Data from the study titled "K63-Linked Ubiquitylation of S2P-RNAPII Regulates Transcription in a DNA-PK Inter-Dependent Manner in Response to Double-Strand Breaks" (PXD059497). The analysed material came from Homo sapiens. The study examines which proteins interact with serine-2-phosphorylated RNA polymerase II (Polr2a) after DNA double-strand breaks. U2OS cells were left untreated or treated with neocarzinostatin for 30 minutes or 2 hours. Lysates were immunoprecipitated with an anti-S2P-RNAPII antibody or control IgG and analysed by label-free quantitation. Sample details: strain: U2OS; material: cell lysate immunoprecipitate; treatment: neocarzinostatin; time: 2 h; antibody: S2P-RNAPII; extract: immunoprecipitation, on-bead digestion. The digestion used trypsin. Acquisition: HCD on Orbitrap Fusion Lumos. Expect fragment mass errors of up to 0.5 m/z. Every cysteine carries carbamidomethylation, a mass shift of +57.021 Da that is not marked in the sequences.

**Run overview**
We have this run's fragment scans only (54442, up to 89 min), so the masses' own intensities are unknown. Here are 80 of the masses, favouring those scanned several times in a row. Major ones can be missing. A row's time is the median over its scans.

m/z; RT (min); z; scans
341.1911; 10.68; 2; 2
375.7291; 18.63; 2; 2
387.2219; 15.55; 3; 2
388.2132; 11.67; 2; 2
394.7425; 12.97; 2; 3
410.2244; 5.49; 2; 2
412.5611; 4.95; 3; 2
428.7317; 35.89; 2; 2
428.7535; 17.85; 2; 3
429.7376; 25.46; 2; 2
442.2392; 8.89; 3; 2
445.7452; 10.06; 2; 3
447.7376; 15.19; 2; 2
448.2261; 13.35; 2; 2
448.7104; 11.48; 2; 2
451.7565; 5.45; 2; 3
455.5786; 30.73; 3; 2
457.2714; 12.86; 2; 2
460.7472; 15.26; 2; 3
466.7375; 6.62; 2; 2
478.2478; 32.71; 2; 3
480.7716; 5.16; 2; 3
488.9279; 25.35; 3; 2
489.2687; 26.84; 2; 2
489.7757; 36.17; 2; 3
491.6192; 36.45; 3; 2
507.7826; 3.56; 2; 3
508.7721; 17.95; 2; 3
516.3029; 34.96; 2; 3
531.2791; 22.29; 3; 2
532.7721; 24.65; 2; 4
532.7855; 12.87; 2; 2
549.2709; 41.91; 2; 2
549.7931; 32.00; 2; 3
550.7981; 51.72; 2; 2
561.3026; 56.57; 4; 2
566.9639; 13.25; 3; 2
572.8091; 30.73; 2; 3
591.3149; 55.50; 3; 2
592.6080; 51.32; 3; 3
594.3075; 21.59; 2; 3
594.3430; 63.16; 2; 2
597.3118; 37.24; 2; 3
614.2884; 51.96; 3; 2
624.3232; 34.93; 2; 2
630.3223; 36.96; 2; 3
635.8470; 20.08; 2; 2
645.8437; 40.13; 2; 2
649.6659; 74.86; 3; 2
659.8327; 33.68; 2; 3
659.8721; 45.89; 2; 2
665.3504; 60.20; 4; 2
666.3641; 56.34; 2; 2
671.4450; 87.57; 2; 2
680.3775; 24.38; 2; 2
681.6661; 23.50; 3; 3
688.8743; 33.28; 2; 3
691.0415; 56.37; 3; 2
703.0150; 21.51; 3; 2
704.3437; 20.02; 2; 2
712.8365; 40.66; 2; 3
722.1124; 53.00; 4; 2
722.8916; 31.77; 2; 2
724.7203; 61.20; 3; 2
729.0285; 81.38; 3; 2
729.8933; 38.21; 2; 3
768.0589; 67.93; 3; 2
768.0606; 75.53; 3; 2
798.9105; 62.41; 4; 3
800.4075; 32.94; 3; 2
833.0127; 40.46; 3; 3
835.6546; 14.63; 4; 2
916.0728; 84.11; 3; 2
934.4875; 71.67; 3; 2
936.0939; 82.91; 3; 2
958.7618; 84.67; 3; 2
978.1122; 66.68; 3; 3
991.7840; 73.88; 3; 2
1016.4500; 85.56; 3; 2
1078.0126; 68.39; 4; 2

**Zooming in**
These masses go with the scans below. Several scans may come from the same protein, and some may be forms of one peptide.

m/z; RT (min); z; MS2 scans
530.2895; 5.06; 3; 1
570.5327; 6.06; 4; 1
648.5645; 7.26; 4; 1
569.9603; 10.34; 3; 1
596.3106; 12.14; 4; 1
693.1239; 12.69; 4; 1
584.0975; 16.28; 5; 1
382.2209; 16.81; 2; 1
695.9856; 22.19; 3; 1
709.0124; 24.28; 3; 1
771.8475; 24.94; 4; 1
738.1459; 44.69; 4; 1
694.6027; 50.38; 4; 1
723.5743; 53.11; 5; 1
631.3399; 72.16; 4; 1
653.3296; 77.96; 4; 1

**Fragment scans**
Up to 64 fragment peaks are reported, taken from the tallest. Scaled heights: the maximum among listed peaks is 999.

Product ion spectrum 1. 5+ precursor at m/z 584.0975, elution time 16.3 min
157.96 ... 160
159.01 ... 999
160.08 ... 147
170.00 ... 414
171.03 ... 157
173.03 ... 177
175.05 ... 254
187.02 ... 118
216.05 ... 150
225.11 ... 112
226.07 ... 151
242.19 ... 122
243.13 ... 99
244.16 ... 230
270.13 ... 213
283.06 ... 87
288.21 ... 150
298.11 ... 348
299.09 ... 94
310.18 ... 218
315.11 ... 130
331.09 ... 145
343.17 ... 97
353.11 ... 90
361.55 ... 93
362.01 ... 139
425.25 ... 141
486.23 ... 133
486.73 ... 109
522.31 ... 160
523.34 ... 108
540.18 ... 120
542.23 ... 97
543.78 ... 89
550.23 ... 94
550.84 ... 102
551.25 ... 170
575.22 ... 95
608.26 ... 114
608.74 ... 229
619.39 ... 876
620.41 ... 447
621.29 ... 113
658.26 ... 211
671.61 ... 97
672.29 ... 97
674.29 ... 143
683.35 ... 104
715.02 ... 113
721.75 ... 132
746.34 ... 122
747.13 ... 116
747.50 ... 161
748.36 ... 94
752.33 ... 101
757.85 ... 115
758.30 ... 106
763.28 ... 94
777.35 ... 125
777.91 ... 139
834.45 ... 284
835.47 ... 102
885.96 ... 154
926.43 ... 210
Peaks accounted for:
- 175.05: y1
- 288.21: y2
- 425.25: y3
- 522.31: y4
- 619.39: y5
- 747.50: y6
- 834.45: y7
- 885.96: y15++
- 315.11: b2
- 298.11: b2-NH3
- 746.34: a6
- 159.01: imm W
- 620.41: y5 isotope
- 748.36: y6 isotope
- 835.47: y7 isotope
Peptide call: WKSGWEENKSLQQVDEHSKPPHLR at M+1
Est. probability: 0.99
From: Pre-mRNA cleavage complex 2 protein Pcf11 (PCF11, O94913)

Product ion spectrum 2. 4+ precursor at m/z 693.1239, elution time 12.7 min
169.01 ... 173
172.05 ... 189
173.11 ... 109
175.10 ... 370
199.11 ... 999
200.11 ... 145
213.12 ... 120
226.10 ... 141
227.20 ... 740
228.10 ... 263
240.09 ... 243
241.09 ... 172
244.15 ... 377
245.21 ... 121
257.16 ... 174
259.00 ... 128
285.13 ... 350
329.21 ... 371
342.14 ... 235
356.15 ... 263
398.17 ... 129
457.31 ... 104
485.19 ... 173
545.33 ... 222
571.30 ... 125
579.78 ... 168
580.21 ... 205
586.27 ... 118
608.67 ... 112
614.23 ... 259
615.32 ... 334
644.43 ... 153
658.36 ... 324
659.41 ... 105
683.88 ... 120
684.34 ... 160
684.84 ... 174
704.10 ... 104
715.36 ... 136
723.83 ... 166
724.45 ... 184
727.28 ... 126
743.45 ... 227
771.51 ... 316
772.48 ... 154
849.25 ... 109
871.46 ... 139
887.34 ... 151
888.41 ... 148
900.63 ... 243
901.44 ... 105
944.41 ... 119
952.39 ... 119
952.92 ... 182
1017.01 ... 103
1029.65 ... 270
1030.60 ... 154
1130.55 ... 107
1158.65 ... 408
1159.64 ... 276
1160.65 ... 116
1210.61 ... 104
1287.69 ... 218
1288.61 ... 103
Peaks accounted for:
- 175.10: y1
- 329.21: y3
- 457.31: y4
- 615.32: y6
- 743.45: y7
- 871.46: y8
- 723.83: y13++
- 952.39: y17++
- 1017.01: y18++
- 227.20: b2
- 398.17: b4
- 1210.61: b11
- 704.10: b13-H2O++
- 199.11: a2
Peptide call: IINGIVQKQDTITEESEKQGTKPGR
Est. probability: 0.99
From: Pre-mRNA cleavage complex 2 protein Pcf11 (PCF11, O94913)

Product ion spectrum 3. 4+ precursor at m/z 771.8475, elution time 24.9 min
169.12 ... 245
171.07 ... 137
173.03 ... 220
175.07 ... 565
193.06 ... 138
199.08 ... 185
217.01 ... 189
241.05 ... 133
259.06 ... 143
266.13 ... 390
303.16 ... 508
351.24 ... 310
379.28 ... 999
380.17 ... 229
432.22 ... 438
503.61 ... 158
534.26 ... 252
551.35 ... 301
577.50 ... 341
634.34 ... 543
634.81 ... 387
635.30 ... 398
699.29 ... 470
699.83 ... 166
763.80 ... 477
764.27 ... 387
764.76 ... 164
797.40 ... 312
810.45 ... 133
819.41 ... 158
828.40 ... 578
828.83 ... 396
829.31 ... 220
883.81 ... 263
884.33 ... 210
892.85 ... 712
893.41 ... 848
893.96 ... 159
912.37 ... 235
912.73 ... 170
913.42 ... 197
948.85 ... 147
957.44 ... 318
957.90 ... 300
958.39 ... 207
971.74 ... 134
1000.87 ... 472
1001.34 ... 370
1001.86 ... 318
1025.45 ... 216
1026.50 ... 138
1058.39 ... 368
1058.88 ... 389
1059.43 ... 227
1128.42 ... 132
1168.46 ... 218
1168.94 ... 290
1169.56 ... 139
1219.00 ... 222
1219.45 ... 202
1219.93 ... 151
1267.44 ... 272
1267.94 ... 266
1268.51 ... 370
Peaks accounted for:
- 175.07: y1
- 303.16: y2
- 432.22: y3
- 797.40: y6
- 1025.45: y8
- 1268.51: y10
- 634.81: y10++
- 699.29: y11++
- 763.80: y12++
- 828.40: y13++
- 892.85: y14++
- 957.44: y15++
- 1000.87: y16++
- 1058.88: y17++
- 1168.94: y19++
- 1219.00: y20++
- 1267.44: y21++
- 971.74: y25+++
- 173.03: b2
- 551.35: b6
- 819.41: y13-H2O++
- 883.81: y14-H2O++
- 1026.50: y8 isotope
Peptide call: TAPPALPTGYDSEEEEESRPMSYDEKR
Est. probability: 0.99
From: Bromodomain-containing protein 2 (BRD2, P25440)

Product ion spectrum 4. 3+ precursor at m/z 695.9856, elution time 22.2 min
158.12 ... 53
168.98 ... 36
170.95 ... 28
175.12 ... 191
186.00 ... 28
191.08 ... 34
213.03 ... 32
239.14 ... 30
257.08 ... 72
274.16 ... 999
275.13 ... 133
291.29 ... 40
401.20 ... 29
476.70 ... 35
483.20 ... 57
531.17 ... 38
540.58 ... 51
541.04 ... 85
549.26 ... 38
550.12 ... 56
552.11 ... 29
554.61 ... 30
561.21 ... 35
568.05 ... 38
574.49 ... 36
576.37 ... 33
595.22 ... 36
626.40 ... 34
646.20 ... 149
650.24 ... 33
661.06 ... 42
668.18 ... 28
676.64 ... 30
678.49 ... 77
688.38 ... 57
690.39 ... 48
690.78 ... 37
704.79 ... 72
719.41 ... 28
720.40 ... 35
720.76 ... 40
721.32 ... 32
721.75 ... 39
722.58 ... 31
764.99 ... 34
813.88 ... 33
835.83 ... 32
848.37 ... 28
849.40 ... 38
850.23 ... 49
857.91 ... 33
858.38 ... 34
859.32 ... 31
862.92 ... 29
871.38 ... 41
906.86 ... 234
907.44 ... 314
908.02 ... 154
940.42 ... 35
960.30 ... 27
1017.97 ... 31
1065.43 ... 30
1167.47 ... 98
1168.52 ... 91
Peaks accounted for:
- 175.12: y1
- 274.16: y2
- 646.20: b5
- 541.04: b8++
- 576.37: b9++
- 704.79: b11++
- 813.88: b13++
- 849.40: b14++
- 906.86: b15++
- 158.12: y1-NH3
Peptide call: MENRDYRDAQEFAADVR
Est. probability: 0.99
From: Bromodomain-containing protein 2 (BRD2, P25440)

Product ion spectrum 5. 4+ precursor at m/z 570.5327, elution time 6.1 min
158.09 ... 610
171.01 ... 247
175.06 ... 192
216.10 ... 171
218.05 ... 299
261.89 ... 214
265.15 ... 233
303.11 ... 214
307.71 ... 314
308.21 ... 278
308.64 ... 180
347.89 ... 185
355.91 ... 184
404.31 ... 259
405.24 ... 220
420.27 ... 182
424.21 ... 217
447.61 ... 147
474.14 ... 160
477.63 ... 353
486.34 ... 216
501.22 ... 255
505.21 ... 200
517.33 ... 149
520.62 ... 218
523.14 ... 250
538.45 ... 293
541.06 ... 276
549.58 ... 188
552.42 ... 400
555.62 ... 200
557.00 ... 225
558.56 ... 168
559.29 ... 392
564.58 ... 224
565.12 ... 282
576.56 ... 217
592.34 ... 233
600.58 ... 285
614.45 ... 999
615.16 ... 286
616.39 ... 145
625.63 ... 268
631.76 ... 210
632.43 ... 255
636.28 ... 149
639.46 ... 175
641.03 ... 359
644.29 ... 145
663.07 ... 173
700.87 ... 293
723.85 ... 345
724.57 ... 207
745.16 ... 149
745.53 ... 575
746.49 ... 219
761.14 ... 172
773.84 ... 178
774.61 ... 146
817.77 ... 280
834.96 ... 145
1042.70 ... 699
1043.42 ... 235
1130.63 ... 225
Peaks accounted for:
- 303.11: y2
- 404.31: y3
- 517.33: y4
- 614.45: y5
- 307.71: y5++
- 1042.70: y9
- 420.27: y11+++
- 723.85: y13++
- 773.84: y14++
- 817.77: y15++
- 641.03: y18+++
- 158.09: a2
Peptide call: NASSSQASTSTKSPSEDPLTRK
Est. probability: 0.99
From: Melanoma-associated antigen B2 (MAGEB2, O15479)

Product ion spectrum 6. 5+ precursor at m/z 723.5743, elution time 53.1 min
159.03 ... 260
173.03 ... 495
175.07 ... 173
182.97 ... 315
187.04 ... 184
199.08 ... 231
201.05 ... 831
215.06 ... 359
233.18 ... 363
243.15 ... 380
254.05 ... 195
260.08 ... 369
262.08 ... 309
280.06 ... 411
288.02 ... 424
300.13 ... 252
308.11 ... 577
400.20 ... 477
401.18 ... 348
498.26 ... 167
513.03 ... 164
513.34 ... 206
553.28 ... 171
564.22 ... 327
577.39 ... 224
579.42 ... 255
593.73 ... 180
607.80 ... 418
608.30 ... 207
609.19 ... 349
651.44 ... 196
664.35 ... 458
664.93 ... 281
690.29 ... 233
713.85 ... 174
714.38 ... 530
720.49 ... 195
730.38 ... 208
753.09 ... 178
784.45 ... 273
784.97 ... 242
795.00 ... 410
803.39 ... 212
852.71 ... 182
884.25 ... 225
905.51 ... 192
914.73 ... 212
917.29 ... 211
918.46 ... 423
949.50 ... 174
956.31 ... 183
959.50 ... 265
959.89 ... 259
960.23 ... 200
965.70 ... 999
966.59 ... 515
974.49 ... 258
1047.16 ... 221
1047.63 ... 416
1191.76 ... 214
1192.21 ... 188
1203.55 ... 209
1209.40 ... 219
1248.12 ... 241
Peaks accounted for:
- 400.20: y4
- 513.34: y5
- 784.45: y15++
- 905.51: y17++
- 1209.40: y22++
- 965.70: y27+++
- 201.05: b2
- 300.13: b3
- 720.49: b6
- 173.03: a2
Peptide call: EAVCFIPGEGHTLQEHQIVLVEGGRTQDLPGVK
Est. probability: 0.90
From: Small ribosomal subunit protein uS12m (MRPS12, O15235)

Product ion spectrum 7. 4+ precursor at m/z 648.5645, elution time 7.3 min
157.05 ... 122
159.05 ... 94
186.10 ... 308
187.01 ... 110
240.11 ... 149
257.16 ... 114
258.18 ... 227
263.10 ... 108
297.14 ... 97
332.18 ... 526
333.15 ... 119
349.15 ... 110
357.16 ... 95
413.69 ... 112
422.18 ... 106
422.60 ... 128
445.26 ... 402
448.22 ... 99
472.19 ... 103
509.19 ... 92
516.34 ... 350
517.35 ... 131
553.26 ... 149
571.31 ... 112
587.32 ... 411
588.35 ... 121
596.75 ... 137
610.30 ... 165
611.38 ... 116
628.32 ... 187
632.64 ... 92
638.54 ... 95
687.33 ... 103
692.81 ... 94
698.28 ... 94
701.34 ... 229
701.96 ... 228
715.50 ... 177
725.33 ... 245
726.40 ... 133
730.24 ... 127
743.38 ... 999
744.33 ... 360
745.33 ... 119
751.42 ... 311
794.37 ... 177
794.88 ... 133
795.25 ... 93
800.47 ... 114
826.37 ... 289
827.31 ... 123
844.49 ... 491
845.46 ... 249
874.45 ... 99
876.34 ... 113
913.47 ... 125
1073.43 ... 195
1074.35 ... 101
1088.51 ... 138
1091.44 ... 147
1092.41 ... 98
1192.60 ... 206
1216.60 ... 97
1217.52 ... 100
Peaks accounted for:
- 332.18: y3
- 445.26: y4
- 516.34: y5
- 587.32: y6
- 715.50: y7
- 844.49: y8
- 1088.51: y10
- 1216.60: y11
- 701.34: y13++
- 794.37: y15++
- 357.16: b3
- 472.19: b4
- 571.31: b5
- 628.32: b6
- 743.38: b7
- 1091.44: b10
- 257.16: y2-H2O
- 258.18: y2-NH3
- 553.26: b5-H2O
- 610.30: b6-H2O
- 725.33: b7-H2O
- 1073.43: b10-H2O
- 826.37: b8-H2O or y8-H2O
- 874.45: b16++ or y16++
- 517.35: y5 isotope
- 588.35: y6 isotope
- 726.40: b7-H2O isotope
- 744.33: b7 isotope
- 845.46: y8 isotope
- 1074.35: b10-H2O isotope
- 1092.41: b10 isotope
Peptide call: EARDVGDTCSVGKKDEEQAALGQK
Est. probability: 0.99
From: Lysine-rich nucleolar protein 1 (KNOP1, Q1ED39)

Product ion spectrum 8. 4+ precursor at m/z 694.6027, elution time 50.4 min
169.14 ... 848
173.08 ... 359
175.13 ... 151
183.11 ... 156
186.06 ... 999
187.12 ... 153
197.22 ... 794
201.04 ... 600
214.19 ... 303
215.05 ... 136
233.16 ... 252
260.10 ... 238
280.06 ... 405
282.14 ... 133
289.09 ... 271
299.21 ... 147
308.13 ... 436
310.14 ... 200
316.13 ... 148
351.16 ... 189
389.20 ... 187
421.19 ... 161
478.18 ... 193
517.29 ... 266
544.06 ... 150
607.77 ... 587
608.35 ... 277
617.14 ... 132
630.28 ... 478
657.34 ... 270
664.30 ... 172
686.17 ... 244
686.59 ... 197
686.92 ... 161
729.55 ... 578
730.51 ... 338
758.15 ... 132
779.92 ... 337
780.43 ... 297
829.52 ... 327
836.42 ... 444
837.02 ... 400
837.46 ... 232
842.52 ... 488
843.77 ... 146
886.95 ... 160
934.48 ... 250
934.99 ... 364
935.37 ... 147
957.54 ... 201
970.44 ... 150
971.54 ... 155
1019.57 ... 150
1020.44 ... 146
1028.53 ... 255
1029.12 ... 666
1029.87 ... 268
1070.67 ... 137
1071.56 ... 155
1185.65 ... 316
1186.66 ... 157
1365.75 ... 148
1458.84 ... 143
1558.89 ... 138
Peaks accounted for:
- 175.13: y1
- 289.09: y3
- 517.29: y5
- 630.28: y6
- 729.55: y7
- 842.52: y8
- 970.44: y9
- 886.95: y16++
- 1028.53: y19++
- 686.17: y19+++
- 201.04: b2
- 214.19: y2-H2O
- 1019.57: y19-H2O++
- 183.11: b2-H2O
- 282.14: b3-H2O
- 173.08: a2
- 730.51: y7 isotope
Peptide call: EAVCFIPGEGHTLQEHQIVLVEGGR
Est. probability: 0.90
From: Small ribosomal subunit protein uS12m (MRPS12, O15235)

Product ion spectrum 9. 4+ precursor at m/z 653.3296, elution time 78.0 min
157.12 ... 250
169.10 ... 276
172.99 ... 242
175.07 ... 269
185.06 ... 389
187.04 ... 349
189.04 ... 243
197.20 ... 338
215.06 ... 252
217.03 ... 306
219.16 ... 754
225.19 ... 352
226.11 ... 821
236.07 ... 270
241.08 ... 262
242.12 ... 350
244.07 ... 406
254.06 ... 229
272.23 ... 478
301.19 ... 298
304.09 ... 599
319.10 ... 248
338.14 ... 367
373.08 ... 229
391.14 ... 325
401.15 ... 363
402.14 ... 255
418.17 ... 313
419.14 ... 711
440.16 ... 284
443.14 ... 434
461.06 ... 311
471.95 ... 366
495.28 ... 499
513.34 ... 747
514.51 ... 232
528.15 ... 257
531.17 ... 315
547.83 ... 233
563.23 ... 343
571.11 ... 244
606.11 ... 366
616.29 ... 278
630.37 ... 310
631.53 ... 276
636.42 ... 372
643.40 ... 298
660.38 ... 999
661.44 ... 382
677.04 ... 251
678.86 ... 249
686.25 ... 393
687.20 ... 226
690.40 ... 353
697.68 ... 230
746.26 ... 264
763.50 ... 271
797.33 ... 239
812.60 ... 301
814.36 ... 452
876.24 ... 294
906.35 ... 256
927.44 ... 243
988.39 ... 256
Peaks accounted for:
- 563.23: y4
- 763.50: y6
- 876.24: y7
- 690.40: y11++
- 797.33: y13++
- 927.44: y16++
- 242.12: b2
- 513.34: b5
- 660.38: b6
- 643.40: b6-NH3
- 495.28: y8++ or b5-H2O
- 514.51: b5 isotope
- 661.44: b6 isotope
Peptide call: KLPSSFPAGMDVDKFLLSLHYDE at M+1
Est. probability: 0.99
From: Protein NPAT (NPAT, Q14207)

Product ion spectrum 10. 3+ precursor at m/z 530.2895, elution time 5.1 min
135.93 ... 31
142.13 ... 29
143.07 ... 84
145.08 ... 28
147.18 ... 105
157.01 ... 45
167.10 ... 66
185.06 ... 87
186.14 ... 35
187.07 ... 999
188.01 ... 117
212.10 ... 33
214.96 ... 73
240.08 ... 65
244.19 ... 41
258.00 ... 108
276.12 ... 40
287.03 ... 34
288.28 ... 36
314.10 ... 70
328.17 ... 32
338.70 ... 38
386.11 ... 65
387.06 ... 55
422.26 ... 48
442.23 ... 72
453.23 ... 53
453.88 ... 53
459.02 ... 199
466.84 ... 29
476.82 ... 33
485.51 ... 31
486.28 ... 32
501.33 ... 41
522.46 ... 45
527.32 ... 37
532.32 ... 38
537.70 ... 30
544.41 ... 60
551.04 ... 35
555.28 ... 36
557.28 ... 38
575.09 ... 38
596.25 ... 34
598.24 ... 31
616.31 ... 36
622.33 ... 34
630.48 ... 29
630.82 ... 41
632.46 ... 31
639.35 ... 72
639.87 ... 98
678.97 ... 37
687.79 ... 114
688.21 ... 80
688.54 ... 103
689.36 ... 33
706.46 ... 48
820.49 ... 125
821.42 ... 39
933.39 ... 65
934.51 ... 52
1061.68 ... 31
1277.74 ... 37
Peaks accounted for:
- 147.18: y1
- 276.12: y2
- 532.32: y4
- 706.46: y6
- 820.49: y7
- 933.39: y8
- 1061.68: y9
- 1277.74: y11
- 687.79: y12++
- 442.23: b8++
- 258.00: y2-H2O
- 386.11: y3-H2O
- 187.07: a2
- 459.02: y12+++ or y8-NH3++
- 821.42: y7 isotope
Peptide call: TIPSEKLNSSKQEK
Est. probability: 0.99
From: Pre-mRNA cleavage complex 2 protein Pcf11 (PCF11, O94913)

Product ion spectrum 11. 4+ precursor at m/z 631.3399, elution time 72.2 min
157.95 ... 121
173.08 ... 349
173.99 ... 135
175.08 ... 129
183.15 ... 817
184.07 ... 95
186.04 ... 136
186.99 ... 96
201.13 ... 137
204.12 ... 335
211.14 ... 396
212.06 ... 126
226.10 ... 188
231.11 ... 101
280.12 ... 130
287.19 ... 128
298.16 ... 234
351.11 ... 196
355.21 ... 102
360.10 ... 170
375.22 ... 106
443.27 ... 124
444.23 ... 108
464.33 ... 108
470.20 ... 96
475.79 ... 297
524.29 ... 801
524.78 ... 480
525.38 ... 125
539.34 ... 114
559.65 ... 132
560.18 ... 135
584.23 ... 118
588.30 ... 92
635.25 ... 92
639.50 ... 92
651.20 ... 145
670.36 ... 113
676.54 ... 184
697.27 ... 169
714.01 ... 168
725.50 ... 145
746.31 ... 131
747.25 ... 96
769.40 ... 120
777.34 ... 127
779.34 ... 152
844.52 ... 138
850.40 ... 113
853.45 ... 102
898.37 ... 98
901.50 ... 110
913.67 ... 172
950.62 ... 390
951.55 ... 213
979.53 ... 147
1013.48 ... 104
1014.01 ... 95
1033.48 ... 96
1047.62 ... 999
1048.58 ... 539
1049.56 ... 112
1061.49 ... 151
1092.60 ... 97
Peaks accounted for:
- 204.12: y2
- 351.11: y3
- 464.33: y4
- 725.50: y6
- 853.45: y7
- 950.62: y8
- 475.79: y8++
- 1047.62: y9
- 524.29: y9++
- 588.30: y10++
- 913.67: y15++
- 1013.48: y17++
- 714.01: y18+++
- 746.31: y19+++
- 287.19: b2
- 584.23: b5
- 697.27: b6
- 186.04: y2-H2O
- 951.55: y8 isotope
- 1048.58: y9 isotope
Peptide call: [Acetyl]-MLPLSIKDDEYKPPKFNLFGK
Est. probability: 0.99
From: Zinc transporter 7 (SLC30A7, Q8NEW0)

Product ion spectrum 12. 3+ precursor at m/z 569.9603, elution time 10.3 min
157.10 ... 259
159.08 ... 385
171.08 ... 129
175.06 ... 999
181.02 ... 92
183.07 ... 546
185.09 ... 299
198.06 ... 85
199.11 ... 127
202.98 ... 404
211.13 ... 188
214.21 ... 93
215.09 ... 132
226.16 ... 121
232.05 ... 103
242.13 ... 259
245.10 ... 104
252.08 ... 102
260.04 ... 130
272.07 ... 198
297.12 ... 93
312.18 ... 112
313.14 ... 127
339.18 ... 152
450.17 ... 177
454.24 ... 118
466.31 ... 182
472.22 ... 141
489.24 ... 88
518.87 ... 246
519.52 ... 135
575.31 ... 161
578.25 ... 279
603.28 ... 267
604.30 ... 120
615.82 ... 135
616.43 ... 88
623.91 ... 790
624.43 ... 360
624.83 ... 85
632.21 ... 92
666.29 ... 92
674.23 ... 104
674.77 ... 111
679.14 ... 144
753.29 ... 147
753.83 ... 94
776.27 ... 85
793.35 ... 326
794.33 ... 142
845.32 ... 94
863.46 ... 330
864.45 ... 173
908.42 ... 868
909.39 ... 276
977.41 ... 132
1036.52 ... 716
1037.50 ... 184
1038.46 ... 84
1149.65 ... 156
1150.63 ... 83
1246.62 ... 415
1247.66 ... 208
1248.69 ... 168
Peaks accounted for:
- 175.06: y1
- 450.17: y3
- 578.25: y4
- 793.35: y6
- 908.42: y7
- 1036.52: y8
- 518.87: y8++
- 1149.65: y9
- 575.31: y9++
- 1246.62: y10
- 623.91: y10++
- 674.77: y11++
- 753.29: y13++
- 202.98: b2
- 157.10: y1-H2O
- 185.09: b2-H2O
- 272.07: b3-H2O
- 794.33: y6 isotope
- 909.39: y7 isotope
- 1037.50: y8 isotope
- 1150.63: y9 isotope
- 1247.66: y10 isotope
Peptide call: TTSATPLKDNTQQFR
Est. probability: 0.99
From: Protein NPAT (NPAT, Q14207)

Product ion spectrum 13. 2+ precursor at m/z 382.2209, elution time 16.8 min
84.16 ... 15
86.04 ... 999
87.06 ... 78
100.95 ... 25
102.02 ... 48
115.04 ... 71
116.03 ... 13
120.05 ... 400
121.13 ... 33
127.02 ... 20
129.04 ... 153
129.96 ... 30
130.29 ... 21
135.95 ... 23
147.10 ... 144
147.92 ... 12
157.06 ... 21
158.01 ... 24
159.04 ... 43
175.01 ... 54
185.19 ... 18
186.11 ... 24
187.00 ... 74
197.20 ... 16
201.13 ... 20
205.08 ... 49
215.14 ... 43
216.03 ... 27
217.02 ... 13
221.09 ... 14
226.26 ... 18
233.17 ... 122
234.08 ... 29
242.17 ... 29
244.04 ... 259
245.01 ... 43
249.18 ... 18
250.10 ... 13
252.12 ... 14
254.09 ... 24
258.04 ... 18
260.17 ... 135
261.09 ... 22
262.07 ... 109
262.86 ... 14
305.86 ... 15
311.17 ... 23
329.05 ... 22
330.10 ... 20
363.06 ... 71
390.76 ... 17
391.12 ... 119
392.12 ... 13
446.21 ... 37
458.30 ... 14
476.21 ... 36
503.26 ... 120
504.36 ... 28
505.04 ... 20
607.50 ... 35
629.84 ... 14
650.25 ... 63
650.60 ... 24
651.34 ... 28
Peaks accounted for: nothing assigned
Peptide call: no confident match

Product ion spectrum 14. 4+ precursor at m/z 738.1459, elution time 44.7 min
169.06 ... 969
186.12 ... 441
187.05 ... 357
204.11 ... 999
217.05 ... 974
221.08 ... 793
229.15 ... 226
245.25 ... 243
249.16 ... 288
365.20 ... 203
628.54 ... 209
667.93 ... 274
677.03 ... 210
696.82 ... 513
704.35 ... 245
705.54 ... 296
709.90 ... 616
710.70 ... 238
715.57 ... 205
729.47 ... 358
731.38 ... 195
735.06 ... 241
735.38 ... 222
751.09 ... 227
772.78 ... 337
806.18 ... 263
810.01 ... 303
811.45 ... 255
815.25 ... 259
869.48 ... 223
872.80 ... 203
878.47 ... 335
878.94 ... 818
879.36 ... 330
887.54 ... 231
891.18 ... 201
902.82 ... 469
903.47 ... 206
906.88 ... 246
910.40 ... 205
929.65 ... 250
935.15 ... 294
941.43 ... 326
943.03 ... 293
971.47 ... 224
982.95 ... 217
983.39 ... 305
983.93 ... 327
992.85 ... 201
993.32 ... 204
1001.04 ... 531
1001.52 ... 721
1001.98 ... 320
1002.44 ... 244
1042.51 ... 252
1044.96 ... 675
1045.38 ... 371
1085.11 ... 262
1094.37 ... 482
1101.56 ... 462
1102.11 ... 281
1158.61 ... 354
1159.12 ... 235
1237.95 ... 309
Peaks accounted for:
- 204.11: y2
- 1001.52: y19++
- 667.93: y19+++
- 1044.96: y20++
- 696.82: y20+++
- 815.25: y23+++
- 245.25: b2
- 1045.38: b10
- 878.47: b25+++
- 935.15: b27+++
- 186.12: y2-H2O
- 869.48: y8-NH3
- 731.38: b7-NH3
- 217.05: a2
- 772.78: y22+++ or b22+++
- 1158.61: b22++ or y22++
Peptide call: LMGGFKNLSPSFSRPASTIARPNMALGK at M+1
Est. probability: 0.60
Lower-ranked matches: LMGGFKNLSPSFSRPASTIARPN[Deamidated]MALGK - 0.25
From: Lysine-rich nucleolar protein 1 (KNOP1, Q1ED39)

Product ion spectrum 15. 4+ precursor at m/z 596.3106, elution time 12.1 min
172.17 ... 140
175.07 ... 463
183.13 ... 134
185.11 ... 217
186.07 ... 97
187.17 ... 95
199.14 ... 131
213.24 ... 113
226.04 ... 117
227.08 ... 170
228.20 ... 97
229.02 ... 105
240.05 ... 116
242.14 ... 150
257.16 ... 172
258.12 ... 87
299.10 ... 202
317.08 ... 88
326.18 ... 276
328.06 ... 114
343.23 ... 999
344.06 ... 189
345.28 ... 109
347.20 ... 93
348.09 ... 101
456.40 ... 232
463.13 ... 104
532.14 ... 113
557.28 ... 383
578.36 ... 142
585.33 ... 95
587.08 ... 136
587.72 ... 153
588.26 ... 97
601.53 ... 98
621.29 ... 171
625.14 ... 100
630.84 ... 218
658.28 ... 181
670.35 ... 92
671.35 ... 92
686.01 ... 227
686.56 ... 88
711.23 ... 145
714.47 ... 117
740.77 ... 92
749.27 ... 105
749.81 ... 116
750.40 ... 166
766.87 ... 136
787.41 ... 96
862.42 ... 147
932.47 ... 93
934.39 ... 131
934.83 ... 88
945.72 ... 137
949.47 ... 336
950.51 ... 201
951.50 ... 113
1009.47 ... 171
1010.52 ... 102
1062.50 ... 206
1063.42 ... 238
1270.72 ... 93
Peaks accounted for:
- 175.07: y1
- 343.23: y3
- 172.17: y3++
- 456.40: y4
- 557.28: y5
- 658.28: y6
- 787.41: y7
- 257.16: b2
- 714.47: b7
- 749.81: b13++
- 862.42: b15++
- 326.18: y3-NH3
Peptide call: KKGVSTLCEEHVEPETTLPAR at M+1
Est. probability: 0.99
From: Lysine-rich nucleolar protein 1 (KNOP1, Q1ED39)

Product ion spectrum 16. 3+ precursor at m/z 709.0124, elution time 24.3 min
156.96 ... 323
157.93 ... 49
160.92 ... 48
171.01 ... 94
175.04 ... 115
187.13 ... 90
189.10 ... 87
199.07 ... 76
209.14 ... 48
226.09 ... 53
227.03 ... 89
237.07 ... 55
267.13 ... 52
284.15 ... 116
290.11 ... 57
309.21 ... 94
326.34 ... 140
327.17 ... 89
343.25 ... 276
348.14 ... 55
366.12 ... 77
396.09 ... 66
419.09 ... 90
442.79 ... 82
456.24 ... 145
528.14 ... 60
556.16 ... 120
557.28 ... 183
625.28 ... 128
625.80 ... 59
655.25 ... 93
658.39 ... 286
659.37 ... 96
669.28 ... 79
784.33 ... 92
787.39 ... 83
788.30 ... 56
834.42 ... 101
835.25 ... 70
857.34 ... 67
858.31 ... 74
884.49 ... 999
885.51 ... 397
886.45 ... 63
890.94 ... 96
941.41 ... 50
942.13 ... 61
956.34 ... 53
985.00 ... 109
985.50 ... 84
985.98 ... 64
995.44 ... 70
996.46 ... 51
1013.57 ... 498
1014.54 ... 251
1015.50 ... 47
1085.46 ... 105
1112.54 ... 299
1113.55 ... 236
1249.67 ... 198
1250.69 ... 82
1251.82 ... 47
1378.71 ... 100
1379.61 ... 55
Peaks accounted for:
- 175.04: y1
- 343.25: y3
- 456.24: y4
- 658.39: y6
- 787.39: y7
- 884.49: y8
- 442.79: y8++
- 1013.57: y9
- 1249.67: y11
- 625.28: y11++
- 1378.71: y12
- 834.42: y14++
- 890.94: y15++
- 941.41: y16++
- 985.00: y17++
- 156.96: b2
- 226.09: b3-H2O
- 858.31: b8-H2O
- 1112.54: b10 or y10
- 659.37: y6 isotope
- 885.51: y8 isotope
- 1014.54: y9 isotope
- 1250.69: y11 isotope
- 1379.61: y12 isotope
Peptide call: GVSTLCEEHVEPETTLPAR
Est. probability: 0.99
From: Lysine-rich nucleolar protein 1 (KNOP1, Q1ED39)

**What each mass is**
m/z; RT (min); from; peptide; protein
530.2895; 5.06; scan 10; TIPSEKLNSSKQEK; PCF11
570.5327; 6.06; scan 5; NASSSQASTSTKSPSEDPLTRK; MAGEB2
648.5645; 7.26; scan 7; EARDVGDTCSVGKKDEEQAALGQK; KNOP1
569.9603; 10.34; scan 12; TTSATPLKDNTQQFR; NPAT
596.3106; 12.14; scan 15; KKGVSTLCEEHVEPETTLPAR at M+1; KNOP1
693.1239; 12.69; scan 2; IINGIVQKQDTITEESEKQGTKPGR; PCF11
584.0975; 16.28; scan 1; WKSGWEENKSLQQVDEHSKPPHLR at M+1; PCF11
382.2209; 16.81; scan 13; unassigned; -
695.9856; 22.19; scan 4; MENRDYRDAQEFAADVR; BRD2
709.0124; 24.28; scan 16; GVSTLCEEHVEPETTLPAR; KNOP1
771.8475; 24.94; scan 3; TAPPALPTGYDSEEEEESRPMSYDEKR; BRD2
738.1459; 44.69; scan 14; LMGGFKNLSPSFSRPASTIARPNMALGK at M+1 (uncertain); KNOP1
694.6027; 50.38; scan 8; EAVCFIPGEGHTLQEHQIVLVEGGR; MRPS12
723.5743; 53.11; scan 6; EAVCFIPGEGHTLQEHQIVLVEGGRTQDLPGVK; MRPS12
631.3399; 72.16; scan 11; [Acetyl]-MLPLSIKDDEYKPPKFNLFGK; SLC30A7
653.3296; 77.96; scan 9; KLPSSFPAGMDVDKFLLSLHYDE at M+1; NPAT

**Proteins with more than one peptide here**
- Scans 1, 2 and 10: 3 peptides of Pre-mRNA cleavage complex 2 protein Pcf11 (PCF11, O94913). These scans cover residues 332-345, 449-473 and 597-620 of its 1555 residues.
- Scans 3 and 4: 2 peptides of Bromodomain-containing protein 2 (BRD2, P25440). These scans cover residues 403-419 and 622-648 of its 801 residues.
- Scans 6 and 8: 2 peptides of Small ribosomal subunit protein uS12m (MRPS12, O15235). These scans cover residues 90-122 of its 138 residues.
- Scans 7, 14, 15 and 16: 4 peptides of Lysine-rich nucleolar protein 1 (KNOP1, Q1ED39). These scans cover residues 71-91, 176-199 and 379-406 of its 458 residues.
- Scans 9 and 12: 2 peptides of Protein NPAT (NPAT, Q14207). These scans cover residues 1346-1360 and 1405-1427 of its 1427 residues.